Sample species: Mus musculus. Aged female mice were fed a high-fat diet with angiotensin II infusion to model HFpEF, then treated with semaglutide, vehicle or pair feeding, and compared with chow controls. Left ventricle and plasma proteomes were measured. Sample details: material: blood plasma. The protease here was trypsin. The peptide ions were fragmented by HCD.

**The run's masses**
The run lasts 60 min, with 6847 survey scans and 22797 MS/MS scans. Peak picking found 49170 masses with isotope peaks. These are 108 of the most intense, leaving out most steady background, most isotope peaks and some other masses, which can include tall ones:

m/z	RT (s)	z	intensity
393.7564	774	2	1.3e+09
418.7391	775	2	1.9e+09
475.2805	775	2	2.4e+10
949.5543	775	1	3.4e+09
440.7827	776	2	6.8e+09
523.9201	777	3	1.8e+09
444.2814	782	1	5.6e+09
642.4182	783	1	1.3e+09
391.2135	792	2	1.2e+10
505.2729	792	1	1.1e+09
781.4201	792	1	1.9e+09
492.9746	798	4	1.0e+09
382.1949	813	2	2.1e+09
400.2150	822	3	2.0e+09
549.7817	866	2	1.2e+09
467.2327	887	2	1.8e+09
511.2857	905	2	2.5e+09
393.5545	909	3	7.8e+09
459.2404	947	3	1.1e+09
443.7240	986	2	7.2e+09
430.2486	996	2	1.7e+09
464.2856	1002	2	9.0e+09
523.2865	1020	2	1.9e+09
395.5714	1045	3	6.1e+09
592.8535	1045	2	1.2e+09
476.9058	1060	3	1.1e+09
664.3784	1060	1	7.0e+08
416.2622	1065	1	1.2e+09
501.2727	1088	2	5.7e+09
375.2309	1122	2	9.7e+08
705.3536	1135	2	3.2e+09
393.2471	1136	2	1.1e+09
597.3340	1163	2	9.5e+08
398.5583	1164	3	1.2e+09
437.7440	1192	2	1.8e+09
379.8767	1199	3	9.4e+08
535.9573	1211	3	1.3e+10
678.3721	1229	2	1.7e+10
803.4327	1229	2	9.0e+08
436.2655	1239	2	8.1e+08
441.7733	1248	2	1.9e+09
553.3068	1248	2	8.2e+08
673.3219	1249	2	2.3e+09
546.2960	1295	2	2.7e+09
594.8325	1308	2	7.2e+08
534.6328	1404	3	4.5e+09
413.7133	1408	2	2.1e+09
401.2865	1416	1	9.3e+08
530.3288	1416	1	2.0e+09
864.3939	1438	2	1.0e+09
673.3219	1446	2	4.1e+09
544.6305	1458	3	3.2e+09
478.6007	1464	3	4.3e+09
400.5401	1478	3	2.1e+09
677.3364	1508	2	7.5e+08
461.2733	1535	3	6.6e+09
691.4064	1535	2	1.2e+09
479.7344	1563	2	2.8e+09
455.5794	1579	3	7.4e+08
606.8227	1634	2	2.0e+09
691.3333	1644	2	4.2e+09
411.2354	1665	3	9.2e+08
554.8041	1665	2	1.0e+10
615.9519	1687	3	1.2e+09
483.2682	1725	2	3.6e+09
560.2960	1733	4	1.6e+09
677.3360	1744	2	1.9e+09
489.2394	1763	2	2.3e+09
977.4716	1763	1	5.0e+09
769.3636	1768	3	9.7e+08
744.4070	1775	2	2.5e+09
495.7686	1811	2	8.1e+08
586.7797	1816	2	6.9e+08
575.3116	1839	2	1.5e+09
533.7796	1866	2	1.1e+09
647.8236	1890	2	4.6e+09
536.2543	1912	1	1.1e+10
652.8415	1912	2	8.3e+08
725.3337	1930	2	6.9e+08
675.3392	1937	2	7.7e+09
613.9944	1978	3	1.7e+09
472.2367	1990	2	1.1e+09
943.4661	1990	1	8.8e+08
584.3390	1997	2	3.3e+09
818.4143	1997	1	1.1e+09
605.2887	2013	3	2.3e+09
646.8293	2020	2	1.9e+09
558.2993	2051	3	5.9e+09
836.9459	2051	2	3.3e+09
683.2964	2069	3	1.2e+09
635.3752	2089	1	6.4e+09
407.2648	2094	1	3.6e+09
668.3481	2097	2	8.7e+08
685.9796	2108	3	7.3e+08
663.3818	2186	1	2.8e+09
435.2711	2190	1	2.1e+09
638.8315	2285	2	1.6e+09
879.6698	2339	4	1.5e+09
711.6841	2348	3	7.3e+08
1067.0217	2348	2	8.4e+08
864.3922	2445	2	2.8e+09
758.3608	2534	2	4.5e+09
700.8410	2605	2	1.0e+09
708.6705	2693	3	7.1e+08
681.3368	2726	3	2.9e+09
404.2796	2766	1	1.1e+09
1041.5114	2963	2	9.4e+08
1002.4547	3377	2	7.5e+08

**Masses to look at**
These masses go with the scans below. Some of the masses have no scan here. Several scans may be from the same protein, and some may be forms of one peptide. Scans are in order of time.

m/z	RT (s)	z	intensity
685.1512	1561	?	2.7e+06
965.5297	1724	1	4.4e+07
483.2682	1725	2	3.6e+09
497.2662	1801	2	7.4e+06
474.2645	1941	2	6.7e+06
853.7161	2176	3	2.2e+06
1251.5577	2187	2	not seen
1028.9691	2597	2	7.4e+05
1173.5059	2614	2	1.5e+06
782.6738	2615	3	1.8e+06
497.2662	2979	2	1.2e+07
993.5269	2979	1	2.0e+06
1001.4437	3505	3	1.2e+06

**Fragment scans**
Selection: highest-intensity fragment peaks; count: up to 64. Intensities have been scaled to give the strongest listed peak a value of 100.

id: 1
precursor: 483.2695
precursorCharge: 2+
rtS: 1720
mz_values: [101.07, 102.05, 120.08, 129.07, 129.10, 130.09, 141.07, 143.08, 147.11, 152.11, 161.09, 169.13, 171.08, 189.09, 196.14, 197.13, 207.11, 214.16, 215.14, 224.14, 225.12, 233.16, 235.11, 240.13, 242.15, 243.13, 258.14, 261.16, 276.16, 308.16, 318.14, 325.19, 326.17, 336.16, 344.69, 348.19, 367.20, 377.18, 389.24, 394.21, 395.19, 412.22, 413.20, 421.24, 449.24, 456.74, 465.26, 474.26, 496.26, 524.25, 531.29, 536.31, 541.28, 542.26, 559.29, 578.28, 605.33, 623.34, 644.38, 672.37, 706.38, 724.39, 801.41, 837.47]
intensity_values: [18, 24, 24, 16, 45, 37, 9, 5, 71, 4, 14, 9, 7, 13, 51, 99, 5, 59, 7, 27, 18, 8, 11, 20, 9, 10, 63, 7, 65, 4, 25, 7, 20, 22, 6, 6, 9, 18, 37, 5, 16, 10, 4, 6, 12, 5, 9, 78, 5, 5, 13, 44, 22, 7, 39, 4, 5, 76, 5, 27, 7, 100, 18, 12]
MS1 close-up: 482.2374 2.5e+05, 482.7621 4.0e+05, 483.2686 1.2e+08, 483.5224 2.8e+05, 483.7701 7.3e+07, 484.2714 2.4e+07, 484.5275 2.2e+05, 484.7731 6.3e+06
Explained peaks: y1 +K = 147.11, y2 +E = 276.16, y3 +I = 389.24, y4 +F = 536.31, y5 +S = 623.34, y6 +T = 724.39, y7 +L = 837.47, b2 +QL = 242.15, y1-H2O = 129.10, y1-NH3 = 130.09, y2-H2O = 258.14, y5-H2O = 605.33, y6-H2O = 706.38, b2-H2O = 224.14, b2-NH3 = 225.12, b3-H2O = 325.19, b3-NH3 = 326.17, b4-H2O = 412.22, b4-NH3 = 413.20, b5-H2O = 559.29, b6-H2O = 672.37, b7-H2O = 801.41, a1 = 101.07, a2 = 214.16, parent-H2O^2 = 474.26, internal-TS-CO = 161.09, internal-TS-H2O = 171.08, internal-TS = 189.09, internal-LT-H2O = 197.13, internal-SF-CO = 207.11, internal-LT = 215.14, internal-FI-CO = 233.16, internal-SF = 235.11, internal-IE = 243.13, internal-FI = 261.16, internal-TSF-H2O = 318.14, internal-TSF = 336.16, internal-SFI = 348.19, internal-LTSF = 449.24, immonium E = 102.05, immonium F = 120.08
Candidate: QLTSFIEK [firm]
Source protein: Vitamin D-binding protein (Gc, P21614)

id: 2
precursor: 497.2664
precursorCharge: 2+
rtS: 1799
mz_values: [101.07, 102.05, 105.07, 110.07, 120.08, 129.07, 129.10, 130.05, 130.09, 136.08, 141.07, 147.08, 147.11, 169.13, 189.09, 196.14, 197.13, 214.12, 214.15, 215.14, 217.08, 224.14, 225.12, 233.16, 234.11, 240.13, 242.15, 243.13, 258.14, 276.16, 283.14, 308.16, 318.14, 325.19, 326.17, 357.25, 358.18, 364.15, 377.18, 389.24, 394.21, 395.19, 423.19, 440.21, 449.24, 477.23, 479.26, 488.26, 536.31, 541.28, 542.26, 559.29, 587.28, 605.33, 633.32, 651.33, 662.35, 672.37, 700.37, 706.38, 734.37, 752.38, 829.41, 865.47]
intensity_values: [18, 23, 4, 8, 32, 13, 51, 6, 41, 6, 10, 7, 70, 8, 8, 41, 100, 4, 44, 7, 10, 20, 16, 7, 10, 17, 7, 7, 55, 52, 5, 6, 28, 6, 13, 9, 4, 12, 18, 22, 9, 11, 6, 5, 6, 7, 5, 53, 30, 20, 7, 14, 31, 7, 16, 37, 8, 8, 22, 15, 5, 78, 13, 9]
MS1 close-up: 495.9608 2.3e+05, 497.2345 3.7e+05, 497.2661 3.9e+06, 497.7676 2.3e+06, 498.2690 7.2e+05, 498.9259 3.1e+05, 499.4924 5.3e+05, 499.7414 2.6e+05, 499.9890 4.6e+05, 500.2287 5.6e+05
Compared with scan 1, this peptide measures about 27.99 Da heavier. Shared peaks include that scan's b2, y1, y2, y3 and y4. Shifted by that mass: that scan's y5 to 651.33, y6 to 752.38, y7 to 865.47.
Explained peaks: y1 +K = 147.11, y2 +E = 276.16, y3 +I = 389.24, y4 +F = 536.31, y5 +S(fo) = 651.33, y5^2 = 326.17, y6 +T = 752.38, y7 +L = 865.47, b2 +QL = 242.15, y1-H2O = 129.10, y1-NH3 = 130.09, y2-H2O = 258.14, y5-H2O = 633.32, y6-H2O = 734.37, b2-H2O = 224.14, b2-NH3 = 225.12, b3-H2O = 325.19, b4-H2O = 440.21, b5-H2O = 587.28, b6-H2O = 700.37, b7-H2O = 829.41, a1 = 101.07, a2 = 214.15, parent-H2O^2 = 488.26, internal-TS(fo)-CO = 189.09, internal-LT-H2O = 197.13, internal-LT = 215.14, internal-TS(fo) = 217.08, internal-IE = 243.13, internal-TS(fo)F = 364.15, internal-LTS(fo)F = 477.23, immonium E = 102.05, immonium F = 120.08
Candidate: QLTS(fo)FIEK [good]
Source protein: Vitamin D-binding protein (Gc, P21614)

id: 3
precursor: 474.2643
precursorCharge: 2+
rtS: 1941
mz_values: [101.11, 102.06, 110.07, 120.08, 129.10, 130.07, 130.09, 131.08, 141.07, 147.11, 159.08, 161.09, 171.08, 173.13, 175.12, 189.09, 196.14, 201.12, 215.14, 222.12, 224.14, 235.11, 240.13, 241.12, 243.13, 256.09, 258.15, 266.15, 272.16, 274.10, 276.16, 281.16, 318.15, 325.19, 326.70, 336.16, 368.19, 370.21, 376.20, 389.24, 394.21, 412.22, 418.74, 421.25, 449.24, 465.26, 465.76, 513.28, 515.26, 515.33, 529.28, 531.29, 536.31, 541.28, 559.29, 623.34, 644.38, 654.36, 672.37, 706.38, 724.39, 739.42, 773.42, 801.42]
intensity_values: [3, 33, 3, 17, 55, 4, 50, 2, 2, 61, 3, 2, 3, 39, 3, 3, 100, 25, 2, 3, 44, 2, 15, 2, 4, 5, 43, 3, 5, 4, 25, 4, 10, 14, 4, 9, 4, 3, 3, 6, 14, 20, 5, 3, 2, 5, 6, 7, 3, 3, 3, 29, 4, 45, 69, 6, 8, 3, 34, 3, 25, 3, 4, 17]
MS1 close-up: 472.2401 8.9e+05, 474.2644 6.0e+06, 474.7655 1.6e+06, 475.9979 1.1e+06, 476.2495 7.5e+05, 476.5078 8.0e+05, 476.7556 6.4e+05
Explained peaks: no assignments
Candidate: unassigned

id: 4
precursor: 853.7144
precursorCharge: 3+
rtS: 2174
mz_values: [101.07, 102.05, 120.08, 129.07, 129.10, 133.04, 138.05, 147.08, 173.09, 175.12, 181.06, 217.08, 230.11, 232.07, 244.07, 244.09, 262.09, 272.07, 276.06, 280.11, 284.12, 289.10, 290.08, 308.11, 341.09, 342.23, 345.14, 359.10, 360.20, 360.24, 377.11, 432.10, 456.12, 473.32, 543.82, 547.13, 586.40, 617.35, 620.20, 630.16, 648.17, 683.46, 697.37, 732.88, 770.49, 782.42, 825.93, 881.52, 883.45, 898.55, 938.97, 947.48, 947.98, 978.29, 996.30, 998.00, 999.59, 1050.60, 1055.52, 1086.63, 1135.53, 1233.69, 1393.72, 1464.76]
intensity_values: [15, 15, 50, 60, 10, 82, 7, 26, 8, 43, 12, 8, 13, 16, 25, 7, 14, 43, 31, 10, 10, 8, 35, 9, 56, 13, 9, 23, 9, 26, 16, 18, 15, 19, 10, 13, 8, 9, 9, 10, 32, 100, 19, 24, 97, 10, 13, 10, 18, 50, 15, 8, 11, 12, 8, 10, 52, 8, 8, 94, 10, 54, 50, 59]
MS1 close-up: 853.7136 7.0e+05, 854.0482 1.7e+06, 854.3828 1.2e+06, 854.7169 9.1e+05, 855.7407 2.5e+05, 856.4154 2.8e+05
Explained peaks: y1 +R = 175.12, y2 +K(cam) = 360.24, y3 +L = 473.32, y4 +L = 586.40, y5 +P = 683.46, y5^2 = 342.23, y6 +S = 770.49, y7 +Q = 898.55, y8 +T = 999.59, y9 +S = 1086.63, y9^2 = 543.82, y10 +F = 1233.69, y10^2 = 617.35, y11 +C(cam) = 1393.72, y11^2 = 697.37, y12 +A = 1464.76, y12^2 = 732.88, y13^2 +V = 782.42, y14^2 +S = 825.93, y15^2 +D = 883.45, y16^2 +Q = 947.48, y17^2 +T = 998.00, y18^2 +D = 1055.52, y19^2 +C(cam) = 1135.53, b2 +EC(cam) = 290.08, b8 = 996.30, y7-NH3 = 881.52, y16-NH3^2 = 938.97, b2-H2O = 272.07, b3-H2O = 432.10, b4-H2O = 547.13, b5-H2O = 648.17, b8-H2O = 978.29, a1 = 102.05, a2 = 262.09, internal-DT = 217.08, internal-TQ = 230.11, internal-AC(cam) = 232.07, internal-QD = 244.09, internal-C(cam)D = 276.06, internal-C(cam)F-CO = 280.11, internal-C(cam)F = 308.11, internal-DTQ = 345.14, internal-C(cam)DT-H2O = 359.10, internal-C(cam)DT = 377.11, immonium Q = 101.07, immonium F = 120.08, immonium C(cam) = 133.04, y16^2+i = 947.98
Candidate: EC(cam)C(cam)DTQDSVAC(cam)FSTQSPLLK(cam)R [good]
Source protein: Vitamin D-binding protein (Gc, P21614)

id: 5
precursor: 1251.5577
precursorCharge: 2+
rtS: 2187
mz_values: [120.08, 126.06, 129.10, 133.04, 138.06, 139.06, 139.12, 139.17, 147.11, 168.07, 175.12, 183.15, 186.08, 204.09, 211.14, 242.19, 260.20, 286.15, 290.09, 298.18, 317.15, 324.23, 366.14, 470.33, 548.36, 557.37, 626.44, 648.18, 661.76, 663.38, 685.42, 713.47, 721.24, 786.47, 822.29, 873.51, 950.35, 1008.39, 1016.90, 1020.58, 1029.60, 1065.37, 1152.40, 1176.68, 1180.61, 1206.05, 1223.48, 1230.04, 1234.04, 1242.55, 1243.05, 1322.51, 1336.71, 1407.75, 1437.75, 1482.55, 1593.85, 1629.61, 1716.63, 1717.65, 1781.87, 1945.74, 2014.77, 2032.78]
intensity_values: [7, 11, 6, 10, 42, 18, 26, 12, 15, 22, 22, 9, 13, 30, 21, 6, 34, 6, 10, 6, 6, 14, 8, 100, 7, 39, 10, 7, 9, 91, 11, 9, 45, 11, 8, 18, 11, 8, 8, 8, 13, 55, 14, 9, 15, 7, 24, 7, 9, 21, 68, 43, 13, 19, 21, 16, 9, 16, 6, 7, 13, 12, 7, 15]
Compared with scan 4, the neutral mass is about 57.02 Da lighter. Recurring here: that scan's y1. Moved by the same mass: scan 4's y5 to 626.44, y6 to 713.47, y9 to 1029.60, y10 to 1176.68, y11 to 1336.71.
Explained peaks: y1 +R = 175.12, y5 = 626.44, y6 +S = 713.47, y9 +STQ = 1029.60, y10 +F = 1176.68, y11 +C(cam) = 1336.71, y12 +A = 1407.75, y14 +SV = 1593.85, b5-H2O = 648.18, parent-H2O^2 = 1242.55, parent-NH3^2 = 1243.05, immonium F = 120.08, immonium C(cam) = 133.04
Candidate: EC(cam)C(cam)DTQDSVAC(cam)FSTQSPLLKR [good]
Source protein: Vitamin D-binding protein (Gc, P21614)

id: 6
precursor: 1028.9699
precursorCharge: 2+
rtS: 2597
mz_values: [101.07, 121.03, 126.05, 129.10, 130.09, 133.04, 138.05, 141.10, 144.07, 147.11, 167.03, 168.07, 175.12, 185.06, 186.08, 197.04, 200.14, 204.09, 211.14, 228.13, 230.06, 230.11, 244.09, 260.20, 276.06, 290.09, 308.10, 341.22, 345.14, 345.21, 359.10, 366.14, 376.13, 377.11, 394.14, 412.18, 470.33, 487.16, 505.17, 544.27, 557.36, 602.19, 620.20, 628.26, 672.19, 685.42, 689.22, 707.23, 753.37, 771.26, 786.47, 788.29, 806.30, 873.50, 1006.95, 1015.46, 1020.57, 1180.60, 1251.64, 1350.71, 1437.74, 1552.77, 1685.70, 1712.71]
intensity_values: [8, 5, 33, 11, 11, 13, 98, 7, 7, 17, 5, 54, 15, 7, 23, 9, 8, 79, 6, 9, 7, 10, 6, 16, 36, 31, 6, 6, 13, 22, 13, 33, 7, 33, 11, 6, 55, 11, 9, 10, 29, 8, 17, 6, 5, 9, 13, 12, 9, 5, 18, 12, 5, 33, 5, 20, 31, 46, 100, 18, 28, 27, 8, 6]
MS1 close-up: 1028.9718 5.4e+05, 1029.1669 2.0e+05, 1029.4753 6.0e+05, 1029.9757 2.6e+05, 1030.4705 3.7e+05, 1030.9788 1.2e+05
Explained peaks: y1 +K = 147.11, y2 +L = 260.20, y4 +PL = 470.33, y5 +S = 557.36, y6 +Q = 685.42, y7 +T = 786.47, y8 +S = 873.50, y9 +F = 1020.57, y10 +C(cam) = 1180.60, y11 +A = 1251.64, y12 +V = 1350.71, y13 +S = 1437.74, y14 +D = 1552.77, b2 +C(cam)D = 276.06, b3 +T = 377.11, b4 +Q = 505.17, b5 +D = 620.20, b6 +S = 707.23, b7 +V = 806.30, y1-H2O = 129.10, y1-NH3 = 130.09, b3-H2O = 359.10, b4-H2O = 487.16, b5-H2O = 602.19, b6-H2O = 689.22, b7-H2O = 788.29, a1 = 133.04, internal-PL = 211.14, internal-TQ = 230.11, internal-QD = 244.09, internal-DTQ = 345.14, immonium Q = 101.07
Candidate: C(cam)DTQDSVAC(cam)FSTQSPLLK [firm]
Source protein: Vitamin D-binding protein (Gc, P21614)

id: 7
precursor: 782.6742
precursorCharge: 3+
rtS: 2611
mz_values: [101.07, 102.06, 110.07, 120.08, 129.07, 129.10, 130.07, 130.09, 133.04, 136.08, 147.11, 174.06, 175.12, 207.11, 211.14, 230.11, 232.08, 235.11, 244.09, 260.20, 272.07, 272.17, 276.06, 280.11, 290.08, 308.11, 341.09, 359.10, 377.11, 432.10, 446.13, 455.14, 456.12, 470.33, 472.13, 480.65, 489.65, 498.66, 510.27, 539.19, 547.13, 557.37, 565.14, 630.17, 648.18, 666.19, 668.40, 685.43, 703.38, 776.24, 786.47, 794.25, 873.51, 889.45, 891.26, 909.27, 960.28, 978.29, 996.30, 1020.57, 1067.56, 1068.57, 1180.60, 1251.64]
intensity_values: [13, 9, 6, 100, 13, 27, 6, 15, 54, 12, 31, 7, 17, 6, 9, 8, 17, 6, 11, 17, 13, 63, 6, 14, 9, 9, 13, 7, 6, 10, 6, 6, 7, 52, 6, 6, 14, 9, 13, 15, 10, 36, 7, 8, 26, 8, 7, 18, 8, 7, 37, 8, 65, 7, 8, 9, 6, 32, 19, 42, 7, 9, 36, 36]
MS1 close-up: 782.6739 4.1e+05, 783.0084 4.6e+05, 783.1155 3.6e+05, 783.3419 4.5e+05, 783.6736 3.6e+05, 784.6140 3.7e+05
Relative to scan 5, the neutral mass is about 156.10 Da lighter. Moved by the same mass: that scan's y5 to 470.33 (y4 here), y6 to 557.37 (y5 here), y9 to 873.51 (y8 here), y10 to 1020.57 (y9 here), y11 to 1180.60 (y10 here).
Explained peaks: y1 +K = 147.11, y2 +L = 260.20, y4 +PL = 470.33, y5 +S = 557.37, y6 +Q = 685.43, y7 +T = 786.47, y8 +S = 873.51, y9 +F = 1020.57, y10 +C(cam) = 1180.60, y11 +A = 1251.64, b2 +EC(cam) = 290.08, b4 +C(cam)D = 565.14, b5 +T = 666.19, b6 +Q = 794.25, b7 +D = 909.27, b8 +S = 996.30, y1-H2O = 129.10, y1-NH3 = 130.09, y6-NH3 = 668.40, b2-H2O = 272.07, b3-H2O = 432.10, b4-H2O = 547.13, b5-H2O = 648.18, b6-H2O = 776.24, b7-H2O = 891.26, b8-H2O = 978.29, a1 = 102.06, internal-FS-CO = 207.11, internal-PL = 211.14, internal-TQ = 230.11, internal-AC(cam) = 232.08, internal-FS = 235.11, internal-QD = 244.09, internal-C(cam)D = 276.06, internal-C(cam)F-CO = 280.11, internal-C(cam)F = 308.11, internal-C(cam)DT-H2O = 359.10, internal-C(cam)DT = 377.11, immonium Q = 101.07, immonium F = 120.08, immonium C(cam) = 133.04
Candidate: EC(cam)C(cam)DTQDSVAC(cam)FSTQSPLLK [firm]
Source protein: Vitamin D-binding protein (Gc, P21614)

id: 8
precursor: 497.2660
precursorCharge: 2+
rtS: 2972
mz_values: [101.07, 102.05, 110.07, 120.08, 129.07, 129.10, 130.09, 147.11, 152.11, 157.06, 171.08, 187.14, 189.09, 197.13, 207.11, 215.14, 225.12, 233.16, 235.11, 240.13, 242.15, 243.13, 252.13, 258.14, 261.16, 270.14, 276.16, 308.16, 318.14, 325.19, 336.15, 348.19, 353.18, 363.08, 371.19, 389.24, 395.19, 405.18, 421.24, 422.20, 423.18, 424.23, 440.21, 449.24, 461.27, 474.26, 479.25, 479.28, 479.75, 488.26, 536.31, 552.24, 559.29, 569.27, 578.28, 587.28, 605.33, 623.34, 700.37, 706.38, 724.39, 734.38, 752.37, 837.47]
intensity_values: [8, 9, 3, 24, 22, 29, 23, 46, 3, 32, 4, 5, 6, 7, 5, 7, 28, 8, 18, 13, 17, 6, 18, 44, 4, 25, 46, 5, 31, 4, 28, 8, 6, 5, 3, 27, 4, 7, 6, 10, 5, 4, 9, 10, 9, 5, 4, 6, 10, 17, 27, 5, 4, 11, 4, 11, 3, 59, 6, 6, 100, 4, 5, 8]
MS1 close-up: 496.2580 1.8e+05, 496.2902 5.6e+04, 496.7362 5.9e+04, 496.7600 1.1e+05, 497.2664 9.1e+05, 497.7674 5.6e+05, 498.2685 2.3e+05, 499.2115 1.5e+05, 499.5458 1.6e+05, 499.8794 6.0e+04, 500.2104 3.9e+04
Same precursor as scan 2, but 20 min later. A modification may sit on another residue here, which would move the fragments between the two sites. The peaks in common include scan 2's y1, y2, y3 and y4.
Explained peaks: y1 +K = 147.11, y2 +E = 276.16, y3 +I = 389.24, y4 +F = 536.31, y5 +S = 623.34, y6 +T = 724.39, y7 +L = 837.47, b1 +(fo)-Q = 157.06, b2 +L = 270.14, b3 +T = 371.19, y1-H2O = 129.10, y1-NH3 = 130.09, y2-H2O = 258.14, y5-H2O = 605.33, y6-H2O = 706.38, b2-H2O = 252.13, b3-H2O = 353.18, b4-H2O = 440.21, b5-H2O = 587.28, b6-H2O = 700.37, a1 = 129.07, a2 = 242.15, parent-H2O^2 = 488.26, internal-TS-H2O = 171.08, internal-LT-CO = 187.14, internal-TS = 189.09, internal-LT-H2O = 197.13, internal-SF-CO = 207.11, internal-LT = 215.14, internal-IE-H2O = 225.12, internal-FI-CO = 233.16, internal-SF = 235.11, internal-IE = 243.13, internal-FI = 261.16, internal-TSF-H2O = 318.14, internal-TSF = 336.15, internal-SFI = 348.19, internal-LTSF = 449.24, immonium Q = 101.07, immonium E = 102.05, immonium F = 120.08
Candidate: (fo)-QLTSFIEK [good]
Source protein: Vitamin D-binding protein (Gc, P21614)

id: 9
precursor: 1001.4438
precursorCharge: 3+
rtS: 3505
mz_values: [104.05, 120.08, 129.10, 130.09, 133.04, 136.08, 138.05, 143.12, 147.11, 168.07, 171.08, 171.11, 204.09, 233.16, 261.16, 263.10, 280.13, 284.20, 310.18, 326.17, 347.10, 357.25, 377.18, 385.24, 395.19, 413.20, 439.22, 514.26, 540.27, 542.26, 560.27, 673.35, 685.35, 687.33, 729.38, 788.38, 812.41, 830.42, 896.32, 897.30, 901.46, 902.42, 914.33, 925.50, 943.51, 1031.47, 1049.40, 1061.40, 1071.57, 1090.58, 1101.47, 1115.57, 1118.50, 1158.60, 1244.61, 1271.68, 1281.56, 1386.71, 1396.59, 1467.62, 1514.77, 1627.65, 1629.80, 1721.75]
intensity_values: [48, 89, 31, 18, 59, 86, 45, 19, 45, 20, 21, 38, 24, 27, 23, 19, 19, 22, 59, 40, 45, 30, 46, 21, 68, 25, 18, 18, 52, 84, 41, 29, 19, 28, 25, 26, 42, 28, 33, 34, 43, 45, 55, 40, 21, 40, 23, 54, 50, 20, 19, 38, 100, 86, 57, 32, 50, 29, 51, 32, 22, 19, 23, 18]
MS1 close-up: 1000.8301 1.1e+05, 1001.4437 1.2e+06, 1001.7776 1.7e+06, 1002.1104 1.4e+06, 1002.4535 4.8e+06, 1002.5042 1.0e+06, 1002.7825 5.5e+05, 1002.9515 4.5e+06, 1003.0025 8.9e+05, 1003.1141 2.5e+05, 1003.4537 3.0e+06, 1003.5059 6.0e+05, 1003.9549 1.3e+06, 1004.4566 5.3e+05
Explained peaks: y1 +K = 147.11, y2 +Y = 310.18, y3 +E = 439.22, y4 +T = 540.27, y5 +F = 687.33, y6 +T = 788.38, y7 +N = 902.42, y8 +E = 1031.47, y9 +S = 1118.50, y10 +Y = 1281.56, y11 +D = 1396.59, y12 +A = 1467.62, y13 +C(cam) = 1627.65, b3 +(pyro)-QLT = 326.17, b4 +S = 413.20, b5 +F = 560.27, b6 +I = 673.35, b10 = 1115.57, b11 +E = 1244.61, b15 = 1721.75, y1-H2O = 129.10, y1-NH3 = 130.09, y9-NH3 = 1101.47, b4-H2O = 395.19, b5-H2O = 542.26, internal-FI-CO = 233.16, internal-FI = 261.16, internal-C(cam)AD = 347.10, immonium M = 104.05, immonium F = 120.08, immonium C(cam) = 133.04, immonium Y = 136.08
Candidate: (pyro)-QLTSFIEKGQEMC(cam)ADYSENTFTEYK [firm]
Source protein: Vitamin D-binding protein (Gc, P21614)

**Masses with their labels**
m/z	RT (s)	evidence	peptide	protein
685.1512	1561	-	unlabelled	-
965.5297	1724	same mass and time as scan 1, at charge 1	QLTSFIEK	Gc
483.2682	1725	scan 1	QLTSFIEK	Gc
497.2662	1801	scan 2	QLTS(fo)FIEK	Gc
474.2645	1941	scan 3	unlabelled	-
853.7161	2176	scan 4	EC(cam)C(cam)DTQDSVAC(cam)FSTQSPLLK(cam)R	Gc
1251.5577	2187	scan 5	EC(cam)C(cam)DTQDSVAC(cam)FSTQSPLLKR	Gc
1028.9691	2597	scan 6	C(cam)DTQDSVAC(cam)FSTQSPLLK	Gc
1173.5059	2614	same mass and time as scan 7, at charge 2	EC(cam)C(cam)DTQDSVAC(cam)FSTQSPLLK	Gc
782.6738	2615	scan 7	EC(cam)C(cam)DTQDSVAC(cam)FSTQSPLLK	Gc
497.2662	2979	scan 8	(fo)-QLTSFIEK	Gc
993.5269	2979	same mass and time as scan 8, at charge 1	(fo)-QLTSFIEK	Gc
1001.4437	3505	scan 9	(pyro)-QLTSFIEKGQEMC(cam)ADYSENTFTEYK	Gc

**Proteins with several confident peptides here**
- Scans 1, 2, 4, 5, 6, 7, 8 and 9: 5 peptides of Vitamin D-binding protein (Gc, P21614). These scans cover residues 374-419 of its 476 residues.